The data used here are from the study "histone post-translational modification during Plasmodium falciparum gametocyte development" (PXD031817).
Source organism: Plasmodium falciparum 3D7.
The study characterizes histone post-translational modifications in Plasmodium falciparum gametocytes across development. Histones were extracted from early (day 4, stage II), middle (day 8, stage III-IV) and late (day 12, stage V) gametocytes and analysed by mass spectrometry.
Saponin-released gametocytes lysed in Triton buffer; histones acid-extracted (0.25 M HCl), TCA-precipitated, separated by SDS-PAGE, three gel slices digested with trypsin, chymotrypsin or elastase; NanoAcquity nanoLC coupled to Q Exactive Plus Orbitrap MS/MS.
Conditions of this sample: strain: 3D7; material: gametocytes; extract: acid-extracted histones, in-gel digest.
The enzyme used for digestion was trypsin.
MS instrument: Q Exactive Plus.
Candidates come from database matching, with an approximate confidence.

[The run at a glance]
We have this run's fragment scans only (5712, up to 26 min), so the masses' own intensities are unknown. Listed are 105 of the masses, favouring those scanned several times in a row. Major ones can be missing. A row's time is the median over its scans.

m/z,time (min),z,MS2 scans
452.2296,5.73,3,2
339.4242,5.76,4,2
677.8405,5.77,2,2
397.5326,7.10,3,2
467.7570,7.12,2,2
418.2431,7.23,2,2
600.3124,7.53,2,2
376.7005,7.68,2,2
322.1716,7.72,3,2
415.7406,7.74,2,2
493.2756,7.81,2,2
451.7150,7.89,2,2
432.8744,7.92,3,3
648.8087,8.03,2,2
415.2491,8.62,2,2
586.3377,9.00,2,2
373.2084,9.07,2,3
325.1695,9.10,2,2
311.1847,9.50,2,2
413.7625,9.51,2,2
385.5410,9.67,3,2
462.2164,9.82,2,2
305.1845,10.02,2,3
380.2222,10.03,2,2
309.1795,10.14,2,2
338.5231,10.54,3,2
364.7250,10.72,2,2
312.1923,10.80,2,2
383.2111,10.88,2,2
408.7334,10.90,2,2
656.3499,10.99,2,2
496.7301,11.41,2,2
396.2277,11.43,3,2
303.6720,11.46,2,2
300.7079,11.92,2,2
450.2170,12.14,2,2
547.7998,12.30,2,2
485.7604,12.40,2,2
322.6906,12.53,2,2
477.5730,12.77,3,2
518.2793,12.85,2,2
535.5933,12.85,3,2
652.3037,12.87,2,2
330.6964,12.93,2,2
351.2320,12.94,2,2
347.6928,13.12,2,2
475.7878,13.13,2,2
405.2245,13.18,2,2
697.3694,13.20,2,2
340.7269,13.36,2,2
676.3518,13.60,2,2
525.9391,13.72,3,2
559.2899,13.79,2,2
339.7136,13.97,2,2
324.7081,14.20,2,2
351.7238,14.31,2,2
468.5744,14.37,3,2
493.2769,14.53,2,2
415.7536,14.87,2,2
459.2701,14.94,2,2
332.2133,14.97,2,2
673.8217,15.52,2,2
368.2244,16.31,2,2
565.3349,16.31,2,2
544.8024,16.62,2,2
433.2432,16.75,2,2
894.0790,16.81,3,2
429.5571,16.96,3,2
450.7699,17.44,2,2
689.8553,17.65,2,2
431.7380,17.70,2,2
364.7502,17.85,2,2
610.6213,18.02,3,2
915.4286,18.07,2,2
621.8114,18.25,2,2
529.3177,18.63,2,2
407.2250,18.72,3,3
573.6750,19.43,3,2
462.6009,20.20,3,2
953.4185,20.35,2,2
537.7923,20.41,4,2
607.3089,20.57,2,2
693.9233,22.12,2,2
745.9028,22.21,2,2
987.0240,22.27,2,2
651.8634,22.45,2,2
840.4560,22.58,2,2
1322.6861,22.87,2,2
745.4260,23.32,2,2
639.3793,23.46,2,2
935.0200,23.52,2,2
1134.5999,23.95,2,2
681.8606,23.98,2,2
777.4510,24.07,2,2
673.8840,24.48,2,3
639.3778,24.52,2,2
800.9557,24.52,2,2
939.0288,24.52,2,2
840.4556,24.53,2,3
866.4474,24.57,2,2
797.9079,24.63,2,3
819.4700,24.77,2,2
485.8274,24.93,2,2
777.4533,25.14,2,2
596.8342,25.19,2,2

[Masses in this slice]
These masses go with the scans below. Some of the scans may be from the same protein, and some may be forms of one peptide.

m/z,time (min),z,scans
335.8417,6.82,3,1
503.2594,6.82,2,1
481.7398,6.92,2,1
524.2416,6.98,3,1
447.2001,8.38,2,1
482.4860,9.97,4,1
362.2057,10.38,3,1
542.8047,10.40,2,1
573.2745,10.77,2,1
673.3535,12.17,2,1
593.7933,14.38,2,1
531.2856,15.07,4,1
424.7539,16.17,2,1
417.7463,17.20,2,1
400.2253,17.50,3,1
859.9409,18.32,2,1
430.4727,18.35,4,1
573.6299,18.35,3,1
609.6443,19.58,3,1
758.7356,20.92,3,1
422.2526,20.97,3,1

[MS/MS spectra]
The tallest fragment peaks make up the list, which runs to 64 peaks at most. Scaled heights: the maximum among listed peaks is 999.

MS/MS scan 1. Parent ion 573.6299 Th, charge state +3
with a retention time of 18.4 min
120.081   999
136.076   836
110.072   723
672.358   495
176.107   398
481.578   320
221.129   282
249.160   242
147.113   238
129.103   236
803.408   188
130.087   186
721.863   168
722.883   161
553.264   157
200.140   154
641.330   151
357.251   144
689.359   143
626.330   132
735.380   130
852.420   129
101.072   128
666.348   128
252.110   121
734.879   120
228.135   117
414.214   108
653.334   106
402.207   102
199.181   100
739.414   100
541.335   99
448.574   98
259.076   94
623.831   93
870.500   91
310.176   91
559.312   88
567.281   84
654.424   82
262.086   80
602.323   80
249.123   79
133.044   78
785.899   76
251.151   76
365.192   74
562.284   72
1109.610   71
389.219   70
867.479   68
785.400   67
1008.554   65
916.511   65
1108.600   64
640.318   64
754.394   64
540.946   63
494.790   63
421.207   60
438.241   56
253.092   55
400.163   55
Peak assignments: imm. Q at 101.072; imm. H at 110.072; imm. F at 120.081; y1-H2O at 129.103; y1-NH3 at 130.087; imm. Y at 136.076; y1 at 147.113; int NI-CO at 200.140; int NI at 228.135; a2 at 249.160; int LH at 251.151; int HN at 252.110; y2 at 310.176; int LHN at 365.192; int IFQ at 389.219; y6++ at 402.207; b3 at 414.214; y3-NH3 at 421.207; y3 at 438.241; y11+++ at 481.578; y4 at 553.264; y10++ at 653.334; y5 at 666.348; y11++ at 721.863; y6-H2O at 785.400; y6 at 803.408
Peptide candidates:
- YLHNIFQHIDQYK [99%]
Protein: Osmiophilic body protein G377 (PF3D7_1250100, Q8I4T3)

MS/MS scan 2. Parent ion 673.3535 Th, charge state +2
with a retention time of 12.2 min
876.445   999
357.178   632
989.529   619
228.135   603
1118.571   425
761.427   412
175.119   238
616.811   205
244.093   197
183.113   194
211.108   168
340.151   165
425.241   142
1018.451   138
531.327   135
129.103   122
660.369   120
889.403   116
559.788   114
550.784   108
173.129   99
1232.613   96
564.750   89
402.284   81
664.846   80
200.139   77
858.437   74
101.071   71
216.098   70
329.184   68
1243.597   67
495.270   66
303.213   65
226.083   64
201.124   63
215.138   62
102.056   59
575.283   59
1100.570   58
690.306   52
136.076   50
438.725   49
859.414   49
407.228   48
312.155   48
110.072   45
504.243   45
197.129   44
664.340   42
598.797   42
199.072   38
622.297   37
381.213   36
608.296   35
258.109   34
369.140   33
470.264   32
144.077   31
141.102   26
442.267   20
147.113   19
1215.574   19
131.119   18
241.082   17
Peak assignments: imm. E at 102.056; y1 at 175.119; a2 at 200.139; b2-NH3 at 211.108; int NE-CO at 216.098; int NE-H2O at 226.083; b2 at 228.135; int NE at 244.093; y2 at 303.213; a3 at 329.184; b3-NH3 at 340.151; b3 at 357.178; y6++ at 381.213; y3 at 402.284; y7++ at 438.725; a4 at 442.267; b4 at 470.264; y8++ at 495.270; y4 at 531.327; y9-H2O++ at 550.784; y9++ at 559.788; y10-NH3++ at 608.296; y10++ at 616.811; y5 at 660.369; parent-NH3++ at 664.846; y7-H2O at 858.437; y7-NH3 at 859.414; y7 at 876.445; y8 at 989.529; y9-H2O at 1100.570; y9 at 1118.571; y10 at 1232.613
Peptide candidates:
- LNEIDTEEVKR [99%]
Protein: Mitochondrial-processing peptidase subunit beta, putative (PF3D7_0933600, Q8I2I2)

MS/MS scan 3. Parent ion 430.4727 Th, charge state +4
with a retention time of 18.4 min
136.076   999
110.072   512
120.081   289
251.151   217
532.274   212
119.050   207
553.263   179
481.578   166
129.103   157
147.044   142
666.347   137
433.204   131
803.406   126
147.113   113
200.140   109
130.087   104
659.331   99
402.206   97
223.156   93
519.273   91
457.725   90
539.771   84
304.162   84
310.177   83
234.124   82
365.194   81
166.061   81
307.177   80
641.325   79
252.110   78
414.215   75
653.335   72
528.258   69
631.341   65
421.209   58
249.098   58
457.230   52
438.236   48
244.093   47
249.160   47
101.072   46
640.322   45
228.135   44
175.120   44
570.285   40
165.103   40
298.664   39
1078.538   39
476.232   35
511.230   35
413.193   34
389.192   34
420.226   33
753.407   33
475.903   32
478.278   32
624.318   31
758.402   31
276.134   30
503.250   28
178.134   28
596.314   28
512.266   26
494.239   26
The same neutral mass as scan 1, in a different charge state and at about the same time. The peaks in common include scan 1's y2, y3, y4, y5, y6, y6++, y10++ and y11+++.
Peak assignments: imm. Q at 101.072; imm. H at 110.072; imm. F at 120.081; y1-H2O at 129.103; y1-NH3 at 130.087; imm. Y at 136.076; y1 at 147.113; int NI-CO at 200.140; int LH-CO at 223.156; int NI at 228.135; int DQ at 244.093; a2 at 249.160; int LH at 251.151; int HN at 252.110; int FQ at 276.134; y2 at 310.177; int LHN at 365.194; y6++ at 402.206; int FQH at 413.193; b3 at 414.215; y3-H2O at 420.226; y3-NH3 at 421.209; y3 at 438.236; y7-H2O++ at 457.230; y7-NH3++ at 457.725; int LHNI at 478.278; y11+++ at 481.578; int QHID at 494.239; b4-NH3 at 511.230; int HNIF at 512.266; y12+++ at 519.273; b4 at 528.258; y8++ at 539.771; y4 at 553.263; y9++ at 596.314; b5-NH3 at 624.318; b10++ at 641.325; y10++ at 653.335; y5 at 666.347; y6 at 803.406; y8 at 1078.538
Peptide candidates:
- YLHNIFQHIDQYK [99%]
Protein: Osmiophilic body protein G377 (PF3D7_1250100, Q8I4T3)

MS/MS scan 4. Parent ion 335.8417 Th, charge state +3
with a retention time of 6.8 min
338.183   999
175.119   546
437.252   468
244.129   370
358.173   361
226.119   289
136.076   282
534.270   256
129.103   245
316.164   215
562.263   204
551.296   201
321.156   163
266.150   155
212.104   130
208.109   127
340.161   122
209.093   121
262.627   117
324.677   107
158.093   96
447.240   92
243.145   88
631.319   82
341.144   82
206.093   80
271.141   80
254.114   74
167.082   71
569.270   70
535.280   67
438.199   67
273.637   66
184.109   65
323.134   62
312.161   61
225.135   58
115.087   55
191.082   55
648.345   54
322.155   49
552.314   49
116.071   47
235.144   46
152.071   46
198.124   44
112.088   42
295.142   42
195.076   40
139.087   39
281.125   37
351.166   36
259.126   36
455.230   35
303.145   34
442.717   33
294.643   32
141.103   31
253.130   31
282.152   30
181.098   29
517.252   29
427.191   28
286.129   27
Peak assignments: imm. R-NH3 at 112.088; imm. Y at 136.076; y1-NH3 at 158.093; y1 at 175.119; int NP-CO at 184.109; int NP at 212.104; b2-H2O at 226.119; int KN at 243.145; b2 at 244.129; y5-NH3++ at 316.164; y2-NH3 at 321.156; y5++ at 324.677; y2 at 338.183; b3-H2O at 340.161; b3-NH3 at 341.144; b3 at 358.173; y3 at 437.252; b4-NH3 at 438.199; b4 at 455.230; y4-NH3 at 534.270; y4 at 551.296; b5 at 569.270; y5-NH3 at 631.319; y5 at 648.345
Peptide candidates:
- DKNPNVYR [99%]
Protein: 60S ribosomal protein L18a (PF3D7_1341200, Q8IDS6)

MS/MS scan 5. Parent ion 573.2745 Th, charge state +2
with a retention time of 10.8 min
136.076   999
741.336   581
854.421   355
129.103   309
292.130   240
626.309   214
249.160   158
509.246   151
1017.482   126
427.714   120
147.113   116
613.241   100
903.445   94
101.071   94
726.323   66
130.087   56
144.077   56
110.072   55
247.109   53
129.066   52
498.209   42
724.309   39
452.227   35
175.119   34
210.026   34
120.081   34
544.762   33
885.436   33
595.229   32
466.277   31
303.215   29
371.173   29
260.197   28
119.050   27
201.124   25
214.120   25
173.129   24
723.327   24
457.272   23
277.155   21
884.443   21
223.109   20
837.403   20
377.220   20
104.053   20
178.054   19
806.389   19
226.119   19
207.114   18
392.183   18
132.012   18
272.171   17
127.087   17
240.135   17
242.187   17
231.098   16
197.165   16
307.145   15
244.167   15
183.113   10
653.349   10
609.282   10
Peak assignments: a2 at 101.071; b2 at 129.066; y1-H2O at 129.103; y1-NH3 at 130.087; imm. Y at 136.076; y1 at 147.113; int YI-CO at 249.160; int YI at 277.155; b3 at 292.130; y2 at 303.215; y5++ at 371.173; int YID at 392.183; y6++ at 427.714; y3 at 466.277; y7++ at 509.246; y8++ at 544.762; int DC[+57.0215]YR at 595.229; y4-NH3 at 609.282; y4 at 626.309; y5-H2O at 723.327; y5-NH3 at 724.309; y5 at 741.336; y6 at 854.421; y7 at 1017.482
Peptide candidates:
- GAYIDC[+57.0215]YRK [99%]
Protein: COPI associated protein (PF3D7_1409400, Q8IM01)

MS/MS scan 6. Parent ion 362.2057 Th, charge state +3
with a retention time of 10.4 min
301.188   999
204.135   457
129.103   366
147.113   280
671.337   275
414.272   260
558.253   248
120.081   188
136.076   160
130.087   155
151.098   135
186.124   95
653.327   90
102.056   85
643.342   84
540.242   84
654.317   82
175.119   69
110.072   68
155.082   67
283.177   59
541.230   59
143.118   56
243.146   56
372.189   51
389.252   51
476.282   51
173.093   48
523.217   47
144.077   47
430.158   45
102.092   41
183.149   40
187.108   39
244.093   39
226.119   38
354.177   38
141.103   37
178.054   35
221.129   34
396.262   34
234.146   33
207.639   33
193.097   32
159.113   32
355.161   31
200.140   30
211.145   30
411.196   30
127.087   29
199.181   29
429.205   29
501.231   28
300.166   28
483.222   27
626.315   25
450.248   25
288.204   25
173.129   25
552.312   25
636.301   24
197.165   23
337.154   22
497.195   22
Peak assignments: imm. E at 102.056; int PG-CO at 127.087; y1-H2O at 129.103; y1-NH3 at 130.087; y1 at 147.113; y3++ at 151.098; int PG at 155.082; int LP-CO at 183.149; y2-H2O at 186.124; y2-NH3 at 187.108; y2 at 204.135; y4++ at 207.639; int LP at 211.145; b2-NH3 at 226.119; b2 at 243.146; int NE at 244.093; y3-H2O at 283.177; y3 at 301.188; b3-H2O at 354.177; b3-NH3 at 355.161; b3 at 372.189; y4-H2O at 396.262; y4 at 414.272; int NEEG at 430.158; b4-H2O at 483.222; b4 at 501.231; b5-H2O at 540.242; b5-NH3 at 541.230; b5 at 558.253; a6 at 643.342; b6-H2O at 653.327; b6-NH3 at 654.317; b6 at 671.337
Peptide candidates:
- KNEEGILPGK [99%]
Protein: Mitochondrial-processing peptidase subunit beta, putative (PF3D7_0933600, Q8I2I2)

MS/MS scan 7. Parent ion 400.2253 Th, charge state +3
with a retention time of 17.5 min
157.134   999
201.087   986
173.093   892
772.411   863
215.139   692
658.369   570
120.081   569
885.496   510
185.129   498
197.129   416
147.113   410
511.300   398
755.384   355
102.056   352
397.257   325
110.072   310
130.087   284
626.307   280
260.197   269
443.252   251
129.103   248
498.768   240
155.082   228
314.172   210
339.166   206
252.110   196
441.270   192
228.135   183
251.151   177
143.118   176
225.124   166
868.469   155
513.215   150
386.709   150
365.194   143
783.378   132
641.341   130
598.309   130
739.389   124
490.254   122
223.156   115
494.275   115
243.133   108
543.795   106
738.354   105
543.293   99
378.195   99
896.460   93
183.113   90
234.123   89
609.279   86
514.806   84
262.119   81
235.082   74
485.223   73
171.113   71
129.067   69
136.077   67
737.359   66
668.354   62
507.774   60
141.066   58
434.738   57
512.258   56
Peak assignments: imm. E at 102.056; imm. H at 110.072; imm. F at 120.081; y1-H2O at 129.103; y1-NH3 at 130.087; y1 at 147.113; a2 at 157.134; int AE-CO at 173.093; b2 at 185.129; int AE at 201.087; int EL-CO at 215.139; int HL-CO at 223.156; int EL-H2O at 225.124; int LN at 228.135; int NF-CO at 234.123; int EL at 243.133; int HL at 251.151; int NH at 252.110; y2 at 260.197; int NF at 262.119; b3 at 314.172; int NHL at 365.194; y6-NH3++ at 378.195; y6++ at 386.709; y3 at 397.257; y7-NH3++ at 434.738; y7++ at 443.252; y4-NH3 at 494.275; y8-H2O++ at 498.768; y8++ at 507.774; y4 at 511.300; y9++ at 543.293; y9++ iso1 at 543.795; y5-NH3 at 641.341; y5 at 658.369; y6-NH3 at 755.384; y6 at 772.411; y7-NH3 at 868.469; y7 at 885.496
Peptide candidates:
- LAELNFNHLK [99%]
Protein: Mitochondrial-processing peptidase subunit beta, putative (PF3D7_0933600, Q8I2I2)

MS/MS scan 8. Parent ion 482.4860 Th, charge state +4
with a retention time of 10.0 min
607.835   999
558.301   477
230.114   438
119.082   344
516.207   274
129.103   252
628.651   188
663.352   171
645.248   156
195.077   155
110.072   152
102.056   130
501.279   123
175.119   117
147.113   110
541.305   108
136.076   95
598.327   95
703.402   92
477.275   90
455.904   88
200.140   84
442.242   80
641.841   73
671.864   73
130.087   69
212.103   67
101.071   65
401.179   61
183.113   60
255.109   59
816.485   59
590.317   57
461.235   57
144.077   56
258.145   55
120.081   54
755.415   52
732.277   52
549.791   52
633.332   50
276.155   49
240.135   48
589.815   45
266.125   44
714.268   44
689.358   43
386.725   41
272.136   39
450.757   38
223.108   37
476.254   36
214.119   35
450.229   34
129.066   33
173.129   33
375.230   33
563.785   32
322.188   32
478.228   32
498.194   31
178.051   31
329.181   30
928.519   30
Peak assignments: imm. E at 102.056; imm. H at 110.072; y1-H2O at 129.103; y1-NH3 at 130.087; y1 at 147.113; b2-NH3 at 255.109; y2-H2O at 258.145; int GAH at 266.125; b2 at 272.136; y2 at 276.155; int AHL at 322.188; int AEK at 329.181; b3 at 401.179; y8++ at 477.275; parent-NH3++++ at 478.228; b4-H2O at 498.194; b4 at 516.207; y10++ at 541.305; y11-NH3++ at 589.815; y11-NH3++ iso1 at 590.317; y11++ at 598.327; y12-NH3++ at 633.332; y12++ at 641.841; b5 at 645.248; y6 at 703.402; b6-H2O at 714.268; b6 at 732.277; y7 at 816.485
Peptide candidates:
- DREDESNGAHLAEKVEK [99%]
Protein: COPI associated protein (PF3D7_1409400, Q8IM01)

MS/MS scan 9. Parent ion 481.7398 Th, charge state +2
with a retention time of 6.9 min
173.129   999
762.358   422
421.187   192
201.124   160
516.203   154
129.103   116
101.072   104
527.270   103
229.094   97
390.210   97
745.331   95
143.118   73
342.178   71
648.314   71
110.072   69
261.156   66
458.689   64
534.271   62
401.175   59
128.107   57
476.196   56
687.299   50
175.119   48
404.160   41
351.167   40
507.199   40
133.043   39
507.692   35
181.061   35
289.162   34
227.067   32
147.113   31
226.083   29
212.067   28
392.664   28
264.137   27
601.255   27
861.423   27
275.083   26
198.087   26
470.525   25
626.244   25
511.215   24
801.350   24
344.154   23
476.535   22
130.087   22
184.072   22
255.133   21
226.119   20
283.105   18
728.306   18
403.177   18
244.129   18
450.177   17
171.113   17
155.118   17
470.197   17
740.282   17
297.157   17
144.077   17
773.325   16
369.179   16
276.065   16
Peak assignments: y1-H2O at 129.103; y1-NH3 at 130.087; imm. C(cam) at 133.043; y1 at 147.113; a2 at 173.129; b2 at 201.124; int NN at 229.094; y2-NH3 at 244.129; y2 at 261.156; int C[+57.0215]N at 275.083; b3-H2O at 297.157; int NNI at 342.178; y3-H2O at 403.177; y3-NH3 at 404.160; y3 at 421.187; y4 at 534.271; y5 at 648.314; y6-NH3 at 745.331; y6 at 762.358; y7 at 861.423
Peptide candidates:
- TVNNIC[+57.0215]NK [99%]
Protein: Mitochondrial-processing peptidase subunit beta, putative (PF3D7_0933600, Q8I2I2)

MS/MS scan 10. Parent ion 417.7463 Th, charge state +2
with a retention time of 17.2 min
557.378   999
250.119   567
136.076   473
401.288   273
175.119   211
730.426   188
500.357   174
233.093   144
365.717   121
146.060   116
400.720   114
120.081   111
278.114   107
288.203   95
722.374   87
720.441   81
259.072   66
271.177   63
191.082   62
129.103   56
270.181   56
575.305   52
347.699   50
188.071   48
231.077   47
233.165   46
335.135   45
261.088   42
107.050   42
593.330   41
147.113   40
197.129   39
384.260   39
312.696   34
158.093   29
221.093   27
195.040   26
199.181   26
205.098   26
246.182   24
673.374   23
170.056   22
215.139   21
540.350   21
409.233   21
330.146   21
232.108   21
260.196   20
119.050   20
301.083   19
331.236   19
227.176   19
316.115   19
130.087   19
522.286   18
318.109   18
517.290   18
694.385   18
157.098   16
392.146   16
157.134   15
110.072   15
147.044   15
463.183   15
Peak assignments: int GV-CO at 129.103; imm. Y at 136.076; int GV at 157.098; y1-NH3 at 158.093; y1 at 175.119; int LL-CO at 199.181; int YG at 221.093; int LL at 227.176; a2 at 250.119; b2-NH3 at 261.088; int GVL at 270.181; y2-NH3 at 271.177; b2 at 278.114; y2 at 288.203; b3-NH3 at 318.109; b3 at 335.135; y3-NH3 at 384.260; y3 at 401.288; parent-NH3++ at 409.233; y4 at 500.357; y5-NH3 at 540.350; y5 at 557.378; y6 at 720.441
Peptide candidates:
- NYGVLLR [99%]
Protein: 60S ribosomal protein L18a (PF3D7_1341200, Q8IDS6)

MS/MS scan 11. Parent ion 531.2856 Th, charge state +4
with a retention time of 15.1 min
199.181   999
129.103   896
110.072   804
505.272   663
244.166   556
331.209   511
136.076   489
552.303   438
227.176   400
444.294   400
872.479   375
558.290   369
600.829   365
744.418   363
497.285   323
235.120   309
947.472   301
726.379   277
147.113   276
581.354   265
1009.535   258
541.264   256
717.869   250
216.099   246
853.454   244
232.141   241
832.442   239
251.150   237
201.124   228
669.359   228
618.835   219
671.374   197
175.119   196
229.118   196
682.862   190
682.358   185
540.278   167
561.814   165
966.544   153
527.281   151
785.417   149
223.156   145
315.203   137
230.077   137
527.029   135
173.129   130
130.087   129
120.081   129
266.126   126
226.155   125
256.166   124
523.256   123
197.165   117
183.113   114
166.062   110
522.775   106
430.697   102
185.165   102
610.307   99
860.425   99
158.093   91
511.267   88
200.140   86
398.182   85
Peak assignments: imm. H at 110.072; imm. Y at 136.076; y1-NH3 at 158.093; int SL-CO at 173.129; y1 at 175.119; int SL-H2O at 183.113; int SL at 201.124; int NT at 216.099; int IH-CO at 223.156; int ID at 229.118; int DN at 230.077; y2 at 232.141; int IH at 251.150; int HQ at 266.126; y3 at 331.209; y4 at 444.294; y8++ at 505.272; parent-NH3++++ at 527.029; parent-NH3++++ iso1 at 527.281; b5-H2O at 540.278; b5-NH3 at 541.264; b5 at 558.290; y9++ at 561.814; y5 at 581.354; y10++ at 618.835; y11++ at 669.359; b6 at 671.374; y12-NH3++ at 717.869; y12++ at 726.379; y6 at 744.418; b7 at 785.417; y7 at 872.479; y8 at 1009.535
Peptide candidates:
- KIDNSLNTNIHQYHIVGR [99%]
Protein: 60S ribosomal protein L18a (PF3D7_1341200, Q8IDS6)

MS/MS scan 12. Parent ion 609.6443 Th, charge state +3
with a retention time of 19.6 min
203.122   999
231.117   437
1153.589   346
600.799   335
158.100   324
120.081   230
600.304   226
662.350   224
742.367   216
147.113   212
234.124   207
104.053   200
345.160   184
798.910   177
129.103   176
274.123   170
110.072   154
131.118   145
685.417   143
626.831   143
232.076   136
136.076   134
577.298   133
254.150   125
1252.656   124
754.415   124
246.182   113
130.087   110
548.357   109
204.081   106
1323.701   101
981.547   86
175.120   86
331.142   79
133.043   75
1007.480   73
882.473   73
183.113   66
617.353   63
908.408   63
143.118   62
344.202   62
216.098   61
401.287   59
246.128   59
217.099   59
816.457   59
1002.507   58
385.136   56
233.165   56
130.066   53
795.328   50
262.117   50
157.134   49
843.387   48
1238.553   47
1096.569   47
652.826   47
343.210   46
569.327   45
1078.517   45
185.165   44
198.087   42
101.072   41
Peak assignments: imm. Q at 101.072; imm. M at 104.053; imm. H at 110.072; y1-H2O at 129.103; y1-NH3 at 130.087; imm. C(cam) at 133.043; y1 at 147.113; a2 at 203.122; int C[+57.0215]A-CO at 204.081; b2 at 231.117; int C[+57.0215]A at 232.076; int LC[+57.0215]-CO at 246.128; y2 at 246.182; int LC[+57.0215] at 274.123; int C[+57.0215]AV at 331.142; b3 at 344.202; int LC[+57.0215]A at 345.160; y10++ at 577.298; y5 at 617.353; y11++ at 626.831; y12++ at 662.350; y13++ at 742.367; y6 at 754.415; y14++ at 798.910; y7 at 882.473; y8 at 981.547; y9 at 1096.569; y10 at 1153.589; y11 at 1252.656; y12 at 1323.701
Peptide candidates:
- MVLC[+57.0215]AVGDVQHEEIVK [99%]
Protein: Mitochondrial-processing peptidase subunit beta, putative (PF3D7_0933600, Q8I2I2)

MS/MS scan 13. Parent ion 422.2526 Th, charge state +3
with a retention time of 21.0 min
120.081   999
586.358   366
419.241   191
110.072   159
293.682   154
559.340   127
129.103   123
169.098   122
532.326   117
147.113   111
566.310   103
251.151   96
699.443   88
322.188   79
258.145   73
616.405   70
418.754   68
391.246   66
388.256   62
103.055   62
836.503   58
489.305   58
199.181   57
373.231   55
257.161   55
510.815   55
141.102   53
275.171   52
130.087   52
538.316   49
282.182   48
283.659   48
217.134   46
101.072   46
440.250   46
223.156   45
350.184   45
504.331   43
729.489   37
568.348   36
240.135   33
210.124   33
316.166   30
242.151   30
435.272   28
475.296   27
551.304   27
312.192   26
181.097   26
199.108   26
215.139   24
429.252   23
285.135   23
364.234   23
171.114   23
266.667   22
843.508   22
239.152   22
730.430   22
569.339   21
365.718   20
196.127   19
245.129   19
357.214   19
Peak assignments: imm. Q at 101.072; imm. H at 110.072; imm. F at 120.081; y1-H2O at 129.103; y1-NH3 at 130.087; int PA-CO at 141.102; y1 at 147.113; int PA at 169.098; int PT-CO at 171.114; int PT-H2O at 181.097; int PT at 199.108; int TL at 215.139; a2 at 217.134; int LH-CO at 223.156; int LQ at 242.151; b2 at 245.129; int LH at 251.151; y2-H2O at 257.161; y2-NH3 at 258.145; y2 at 275.171; int PAL at 282.182; b5++ at 283.659; y5++ at 293.682; int LPT at 312.192; b3 at 316.166; int ALH at 322.188; int LHL at 364.234; y10+++ at 373.231; y3 at 388.256; y7++ at 418.754; int PALH at 419.241; b4 at 429.252; int ALHL at 435.272; int PTLQ at 440.250; y8++ at 475.296; y4 at 489.305; y9++ at 510.815; int PALHL at 532.326; a5 at 538.316; b10-NH3++ at 551.304; y10++ at 559.340; b5 at 566.310; y5-H2O at 568.348; y5 at 586.358; y6 at 699.443; y7 at 836.503
Peptide candidates:
- FPALHLPTLQK [99%]
Protein: 60S ribosomal protein L18a (PF3D7_1341200, Q8IDS6)

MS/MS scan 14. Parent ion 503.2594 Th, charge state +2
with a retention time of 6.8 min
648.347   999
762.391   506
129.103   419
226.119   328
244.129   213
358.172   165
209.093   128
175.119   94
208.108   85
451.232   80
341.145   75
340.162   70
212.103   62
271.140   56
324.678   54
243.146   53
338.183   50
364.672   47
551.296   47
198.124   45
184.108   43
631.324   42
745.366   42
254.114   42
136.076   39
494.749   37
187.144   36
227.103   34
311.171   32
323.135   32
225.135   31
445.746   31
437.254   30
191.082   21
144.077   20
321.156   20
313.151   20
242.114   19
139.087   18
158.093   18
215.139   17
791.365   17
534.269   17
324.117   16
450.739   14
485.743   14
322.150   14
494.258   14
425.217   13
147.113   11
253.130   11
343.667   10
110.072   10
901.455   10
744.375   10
Same neutral mass as scan 4, at another charge and at about the same time. The peaks in common include scan 4's b2, b3, y1, y2, y3, y4, y5 and y5++.
Peak assignments: imm. Y at 136.076; y1-NH3 at 158.093; y1 at 175.119; int NP-CO at 184.108; int NP at 212.103; b2-H2O at 226.119; b2-NH3 at 227.103; int KN at 243.146; b2 at 244.129; int PNV at 311.171; y2-NH3 at 321.156; y5++ at 324.678; y2 at 338.183; b3-H2O at 340.162; b3-NH3 at 341.145; b3 at 358.172; int NPNV at 425.217; y3 at 437.254; y7++ at 445.746; parent-H2O++ at 494.258; parent-NH3++ at 494.749; y4-NH3 at 534.269; y4 at 551.296; y5-NH3 at 631.324; y5 at 648.347; y6-NH3 at 745.366; y6 at 762.391
Peptide candidates:
- DKNPNVYR [99%]
Protein: 60S ribosomal protein L18a (PF3D7_1341200, Q8IDS6)

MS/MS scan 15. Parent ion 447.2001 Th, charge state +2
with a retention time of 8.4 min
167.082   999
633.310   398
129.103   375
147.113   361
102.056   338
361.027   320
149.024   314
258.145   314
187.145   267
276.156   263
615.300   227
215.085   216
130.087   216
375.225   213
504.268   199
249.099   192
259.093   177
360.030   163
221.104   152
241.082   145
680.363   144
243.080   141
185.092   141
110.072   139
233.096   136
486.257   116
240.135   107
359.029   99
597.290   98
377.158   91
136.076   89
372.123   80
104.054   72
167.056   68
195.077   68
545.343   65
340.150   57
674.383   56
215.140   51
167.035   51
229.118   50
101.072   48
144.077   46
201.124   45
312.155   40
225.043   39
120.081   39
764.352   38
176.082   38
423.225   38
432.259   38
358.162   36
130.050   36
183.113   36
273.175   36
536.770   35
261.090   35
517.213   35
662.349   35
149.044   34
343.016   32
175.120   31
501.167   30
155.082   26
Peak assignments: a1 at 102.056; imm. M at 104.054; y1-H2O at 129.103; y1-NH3 at 130.087; y1 at 147.113; a2 at 233.096; b2-H2O at 243.080; y2-H2O at 258.145; b2 at 261.090; y2 at 276.156; int EEV-H2O at 340.150; int EEV at 358.162; b3-H2O at 372.123; y3 at 375.225; y4-H2O at 486.257; b4-H2O at 501.167; y4 at 504.268; y5-H2O at 615.300; y5 at 633.310; y6 at 764.352
Peptide candidates:
- EMEEVEK [98%]
Protein: Mitochondrial-processing peptidase subunit beta, putative (PF3D7_0933600, Q8I2I2)

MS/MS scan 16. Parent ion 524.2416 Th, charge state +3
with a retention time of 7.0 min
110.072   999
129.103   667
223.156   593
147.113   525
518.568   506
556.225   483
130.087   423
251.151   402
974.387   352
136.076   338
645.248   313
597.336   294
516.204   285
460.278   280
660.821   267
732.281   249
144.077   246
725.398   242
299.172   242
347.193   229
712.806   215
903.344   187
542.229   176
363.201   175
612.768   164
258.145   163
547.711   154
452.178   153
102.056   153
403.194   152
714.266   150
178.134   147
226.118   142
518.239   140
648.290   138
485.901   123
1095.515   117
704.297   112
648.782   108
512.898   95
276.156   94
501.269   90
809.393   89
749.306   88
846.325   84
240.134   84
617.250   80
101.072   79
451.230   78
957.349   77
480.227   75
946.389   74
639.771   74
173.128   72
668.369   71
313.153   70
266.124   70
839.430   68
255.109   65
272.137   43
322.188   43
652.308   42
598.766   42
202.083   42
Against scan 8, the neutral mass is about 356.21 Da lighter. Recurring here: scan 8's b2, b4, b5, b6, y1 and y2. Shifted by that mass, divided by the ion's charge: scan 8's y6 to 347.193 (y3 here), y7 to 460.278 (y4 here), y8++ to 299.172 (y5++ here), y10++ to 363.201 (y7++ here).
Peak assignments: imm. E at 102.056; imm. H at 110.072; y1-H2O at 129.103; y1-NH3 at 130.087; y1 at 147.113; int SN at 202.083; int HL-CO at 223.156; int HL at 251.151; b2-NH3 at 255.109; y2-H2O at 258.145; int GAH at 266.124; b2 at 272.137; y2 at 276.156; y5++ at 299.172; int AHL at 322.188; y3 at 347.193; y7++ at 363.201; int HLAE at 451.230; b8++ at 452.178; y4 at 460.278; y13+++ at 485.901; b4 at 516.204; parent-H2O+++ at 518.239; parent-NH3+++ at 518.568; b10-NH3++ at 547.711; b10++ at 556.225; y5 at 597.336; b11++ at 612.768; a5 at 617.250; b12-NH3++ at 639.771; b5 at 645.248; b12++ at 648.290; y6 at 668.369; b13-NH3++ at 704.297; b13++ at 712.806; b6-H2O at 714.266; y7 at 725.398; b6 at 732.281; b7 at 846.325; b8 at 903.344; a9 at 946.389; b9-NH3 at 957.349; b9 at 974.387
Peptide candidates:
- DREDESNGAHLAEK [99%]
Protein: COPI associated protein (PF3D7_1409400, Q8IM01)

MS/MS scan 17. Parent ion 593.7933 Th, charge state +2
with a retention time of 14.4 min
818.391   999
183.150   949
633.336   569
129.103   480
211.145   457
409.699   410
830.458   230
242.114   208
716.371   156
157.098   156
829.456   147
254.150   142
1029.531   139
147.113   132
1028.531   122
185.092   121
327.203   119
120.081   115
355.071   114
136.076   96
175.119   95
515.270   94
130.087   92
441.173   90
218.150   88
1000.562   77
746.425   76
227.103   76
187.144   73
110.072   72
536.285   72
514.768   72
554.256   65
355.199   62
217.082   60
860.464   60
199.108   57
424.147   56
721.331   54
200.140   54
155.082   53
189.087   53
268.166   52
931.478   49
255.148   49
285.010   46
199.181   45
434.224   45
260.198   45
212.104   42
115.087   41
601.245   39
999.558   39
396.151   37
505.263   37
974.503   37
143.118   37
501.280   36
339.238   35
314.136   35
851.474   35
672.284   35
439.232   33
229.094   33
Peak assignments: imm. Y at 136.076; y1 at 175.119; a2 at 185.092; b4-NH3 at 424.147; y3 at 439.232; b4 at 441.173; y4 at 536.285; b5 at 554.256; y5 at 633.336; y6 at 746.425; y7 at 860.464; y8 at 974.503
Peptide candidates:
- DPNNLPPTYR [90%]
Protein: Osmiophilic body protein G377 (PF3D7_1250100, Q8I4T3)
Probably co-isolated: GVPLPESASEAK, charge 2, m/z 592.81; its peaks: y1 at 147.113; b2 at 157.098; y2 at 218.150; b3 at 254.150; y4 at 434.224; y5 at 505.263; y8 at 818.391; y9 at 931.478; y10 at 1028.531

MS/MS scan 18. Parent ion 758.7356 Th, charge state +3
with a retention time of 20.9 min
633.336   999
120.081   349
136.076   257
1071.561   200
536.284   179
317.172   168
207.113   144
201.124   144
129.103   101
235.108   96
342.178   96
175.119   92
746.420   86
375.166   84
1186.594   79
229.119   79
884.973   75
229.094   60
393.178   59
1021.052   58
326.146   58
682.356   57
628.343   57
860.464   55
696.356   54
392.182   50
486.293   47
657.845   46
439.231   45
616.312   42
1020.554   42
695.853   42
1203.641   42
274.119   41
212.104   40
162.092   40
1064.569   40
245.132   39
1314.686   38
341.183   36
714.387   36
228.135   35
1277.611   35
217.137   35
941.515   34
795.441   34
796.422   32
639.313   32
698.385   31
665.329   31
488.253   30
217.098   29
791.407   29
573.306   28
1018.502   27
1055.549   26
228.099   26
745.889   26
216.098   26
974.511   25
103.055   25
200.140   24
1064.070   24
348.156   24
Compared with scan 17, the neutral mass is about 1087.61 Da heavier. Shared peaks include that scan's y1, y3, y4, y5, y6, y7 and y8.
Peak assignments: imm. F at 120.081; imm. Y at 136.076; y1 at 175.119; int IN-CO at 200.140; a2 at 207.113; int PN at 212.104; b2-H2O at 217.098; int IN at 228.135; int NN at 229.094; b2 at 235.108; b3-H2O at 274.119; y5++ at 317.172; int PNN at 326.146; int KDP at 341.183; int INN at 342.178; b4-H2O at 375.166; b4 at 393.178; y3 at 439.231; b5-H2O at 488.253; y4 at 536.284; y5-NH3 at 616.312; y5 at 633.336; y11++ at 657.845; y12++ at 714.387; y6 at 746.420; y7 at 860.464; y15++ at 884.973; y16++ at 941.515; y8 at 974.511; y18++ at 1020.554; y18++ iso1 at 1021.052; y19-NH3++ at 1055.549; y19++ at 1064.070; y19++ iso1 at 1064.569; y9 at 1071.561; y10 at 1186.594; b11 at 1203.641; y11 at 1314.686
Peptide candidates:
- FSGTINNLLKDPNNLPPTYR [99%]
Protein: Osmiophilic body protein G377 (PF3D7_1250100, Q8I4T3)

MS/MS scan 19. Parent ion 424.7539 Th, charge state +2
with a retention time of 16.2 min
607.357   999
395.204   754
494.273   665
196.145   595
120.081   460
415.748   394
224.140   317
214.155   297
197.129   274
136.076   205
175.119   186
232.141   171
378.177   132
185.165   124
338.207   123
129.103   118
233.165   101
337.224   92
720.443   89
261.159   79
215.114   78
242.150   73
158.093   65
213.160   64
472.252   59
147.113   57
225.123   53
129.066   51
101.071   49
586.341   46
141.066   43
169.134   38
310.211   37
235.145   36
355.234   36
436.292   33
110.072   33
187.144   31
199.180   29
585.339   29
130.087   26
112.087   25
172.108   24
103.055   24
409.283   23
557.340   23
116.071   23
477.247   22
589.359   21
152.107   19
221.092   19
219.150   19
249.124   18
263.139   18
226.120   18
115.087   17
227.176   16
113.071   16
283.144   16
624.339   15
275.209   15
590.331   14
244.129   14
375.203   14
Peak assignments: a1 at 101.071; imm. R-NH3 at 112.087; imm. Y at 136.076; y1-NH3 at 158.093; y1 at 175.119; int LV-CO at 185.165; int LL-CO at 199.180; int LV at 213.160; a2 at 214.155; y2-NH3 at 215.114; int YG at 221.092; b2-H2O at 224.140; b2-NH3 at 225.123; int LL at 227.176; y2 at 232.141; int VY-CO at 235.145; b2 at 242.150; int VY at 263.139; b3-H2O at 337.224; b3-NH3 at 338.207; b3 at 355.234; y3-NH3 at 378.177; y3 at 395.204; parent-H2O++ at 415.748; b4-H2O at 436.292; y4-NH3 at 477.247; y4 at 494.273; y5-NH3 at 590.331; y5 at 607.357; y6 at 720.443
Peptide candidates:
- QLLVYGR [99%]
Protein: Mitochondrial-processing peptidase subunit beta, putative (PF3D7_0933600, Q8I2I2)

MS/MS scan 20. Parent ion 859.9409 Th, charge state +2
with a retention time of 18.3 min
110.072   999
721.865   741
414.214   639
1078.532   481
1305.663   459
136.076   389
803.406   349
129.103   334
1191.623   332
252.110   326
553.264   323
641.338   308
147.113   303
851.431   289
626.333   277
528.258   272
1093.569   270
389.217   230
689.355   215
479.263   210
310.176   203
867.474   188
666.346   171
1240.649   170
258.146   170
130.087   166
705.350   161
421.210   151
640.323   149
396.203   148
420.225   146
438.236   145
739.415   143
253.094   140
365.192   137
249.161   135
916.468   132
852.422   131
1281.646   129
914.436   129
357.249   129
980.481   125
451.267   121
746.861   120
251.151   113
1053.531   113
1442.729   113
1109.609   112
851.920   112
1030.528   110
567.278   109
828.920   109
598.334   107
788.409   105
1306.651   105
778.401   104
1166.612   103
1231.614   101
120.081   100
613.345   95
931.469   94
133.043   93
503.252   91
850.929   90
The same neutral mass as scan 1, at another charge and at about the same time. Shared peaks include scan 1's b3, y1, y2, y3, y4, y5, y6 and y11++.
Peak assignments: imm. H at 110.072; imm. F at 120.081; y1-H2O at 129.103; y1-NH3 at 130.087; imm. Y at 136.076; y1 at 147.113; a2 at 249.161; int LH at 251.151; int HN at 252.110; y2 at 310.176; int LHN at 365.192; int IFQ at 389.217; b3-H2O at 396.203; b3 at 414.214; y3-H2O at 420.225; y3-NH3 at 421.210; y3 at 438.236; b4 at 528.258; y4 at 553.264; a5 at 613.345; b5 at 641.338; y5 at 666.346; b11++ at 705.350; y11++ at 721.865; y12++ at 778.401; b6 at 788.409; y6 at 803.406; parent-H2O++ at 850.929; parent-NH3++ at 851.431; y7-NH3 at 914.436; b7 at 916.468; y7 at 931.469; b8 at 1053.531; y8 at 1078.532; b9 at 1166.612; y9 at 1191.623; b10 at 1281.646; y10 at 1305.663; y11 at 1442.729
Peptide candidates:
- YLHNIFQHIDQYK [99%]
Protein: Osmiophilic body protein G377 (PF3D7_1250100, Q8I4T3)

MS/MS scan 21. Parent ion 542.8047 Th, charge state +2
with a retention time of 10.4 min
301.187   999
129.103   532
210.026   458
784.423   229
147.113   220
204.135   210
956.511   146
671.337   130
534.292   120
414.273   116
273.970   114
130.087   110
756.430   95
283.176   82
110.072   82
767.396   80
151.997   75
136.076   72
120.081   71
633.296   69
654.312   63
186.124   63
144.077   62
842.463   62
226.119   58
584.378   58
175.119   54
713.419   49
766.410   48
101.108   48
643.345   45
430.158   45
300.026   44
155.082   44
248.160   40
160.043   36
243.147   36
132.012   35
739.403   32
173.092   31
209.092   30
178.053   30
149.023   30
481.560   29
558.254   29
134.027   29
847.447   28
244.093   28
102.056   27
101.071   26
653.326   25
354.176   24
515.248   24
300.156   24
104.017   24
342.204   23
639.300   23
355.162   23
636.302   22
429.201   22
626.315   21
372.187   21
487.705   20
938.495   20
Same neutral mass as scan 6, at another charge and at about the same time. Shared peaks include scan 6's b2, b3, b5, b6, y1, y2, y3 and y4.
Peak assignments: a1 at 101.108; imm. E at 102.056; y1-H2O at 129.103; y1-NH3 at 130.087; y1 at 147.113; int PG at 155.082; y2-H2O at 186.124; y2 at 204.135; b2-NH3 at 226.119; b2 at 243.147; int NE at 244.093; y3-H2O at 283.176; int EGI at 300.156; y3 at 301.187; b3-H2O at 354.176; b3-NH3 at 355.162; b3 at 372.187; y4 at 414.273; int EEGI at 429.201; int NEEG at 430.158; parent-NH3++ at 534.292; b5 at 558.254; y6 at 584.378; a6 at 643.345; b6-H2O at 653.326; b6-NH3 at 654.312; b6 at 671.337; y7 at 713.419; a7 at 756.430; b7-H2O at 766.410; b7-NH3 at 767.396; b7 at 784.423; y8 at 842.463; b9 at 938.495; y9 at 956.511
Peptide candidates:
- KNEEGILPGK [99%]
Protein: Mitochondrial-processing peptidase subunit beta, putative (PF3D7_0933600, Q8I2I2)

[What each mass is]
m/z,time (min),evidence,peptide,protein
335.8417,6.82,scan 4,DKNPNVYR,60S ribosomal protein L18a (Q8IDS6)
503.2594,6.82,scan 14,DKNPNVYR,60S ribosomal protein L18a (Q8IDS6)
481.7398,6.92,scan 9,TVNNIC[+57.0215]NK,"Mitochondrial-processing peptidase subunit beta, putative (Q8I2I2)"
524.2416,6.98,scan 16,DREDESNGAHLAEK,COPI associated protein (Q8IM01)
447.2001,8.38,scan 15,EMEEVEK,"Mitochondrial-processing peptidase subunit beta, putative (Q8I2I2)"
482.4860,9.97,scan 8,DREDESNGAHLAEKVEK,COPI associated protein (Q8IM01)
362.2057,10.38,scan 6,KNEEGILPGK,"Mitochondrial-processing peptidase subunit beta, putative (Q8I2I2)"
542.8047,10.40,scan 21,KNEEGILPGK,"Mitochondrial-processing peptidase subunit beta, putative (Q8I2I2)"
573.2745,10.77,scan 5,GAYIDC[+57.0215]YRK,COPI associated protein (Q8IM01)
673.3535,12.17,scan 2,LNEIDTEEVKR,"Mitochondrial-processing peptidase subunit beta, putative (Q8I2I2)"
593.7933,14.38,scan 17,DPNNLPPTYR,Osmiophilic body protein G377 (Q8I4T3)
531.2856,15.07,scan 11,KIDNSLNTNIHQYHIVGR,60S ribosomal protein L18a (Q8IDS6)
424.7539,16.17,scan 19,QLLVYGR,"Mitochondrial-processing peptidase subunit beta, putative (Q8I2I2)"
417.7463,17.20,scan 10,NYGVLLR,60S ribosomal protein L18a (Q8IDS6)
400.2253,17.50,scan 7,LAELNFNHLK,"Mitochondrial-processing peptidase subunit beta, putative (Q8I2I2)"
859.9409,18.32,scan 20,YLHNIFQHIDQYK,Osmiophilic body protein G377 (Q8I4T3)
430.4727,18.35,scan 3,YLHNIFQHIDQYK,Osmiophilic body protein G377 (Q8I4T3)
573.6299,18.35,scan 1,YLHNIFQHIDQYK,Osmiophilic body protein G377 (Q8I4T3)
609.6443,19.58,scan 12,MVLC[+57.0215]AVGDVQHEEIVK,"Mitochondrial-processing peptidase subunit beta, putative (Q8I2I2)"
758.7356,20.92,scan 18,FSGTINNLLKDPNNLPPTYR,Osmiophilic body protein G377 (Q8I4T3)
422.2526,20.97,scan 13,FPALHLPTLQK,60S ribosomal protein L18a (Q8IDS6)

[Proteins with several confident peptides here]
- Scans 1, 3, 17, 18 and 20: 3 peptides of Osmiophilic body protein G377 (PF3D7_1250100, Q8I4T3). These scans cover residues 3010-3029 and 3052-3064 of its 3119 residues.
- Scans 2, 6, 7, 9, 12, 15, 19 and 21: 7 peptides of Mitochondrial-processing peptidase subunit beta, putative (PF3D7_0933600, Q8I2I2). These scans cover residues 165-171, 223-248, 314-323, 329-336, 420-426 and 437-447 of its 484 residues.
- Scans 4, 10, 11, 13 and 14: 4 peptides of 60S ribosomal protein L18a (PF3D7_1341200, Q8IDS6). These scans cover residues 4-21, 28-35, 83-89 and 158-168 of its 184 residues.
- Scans 5, 8 and 16: 3 peptides of COPI associated protein (PF3D7_1409400, Q8IM01). These scans cover residues 13-29 and 189-197 of its 262 residues.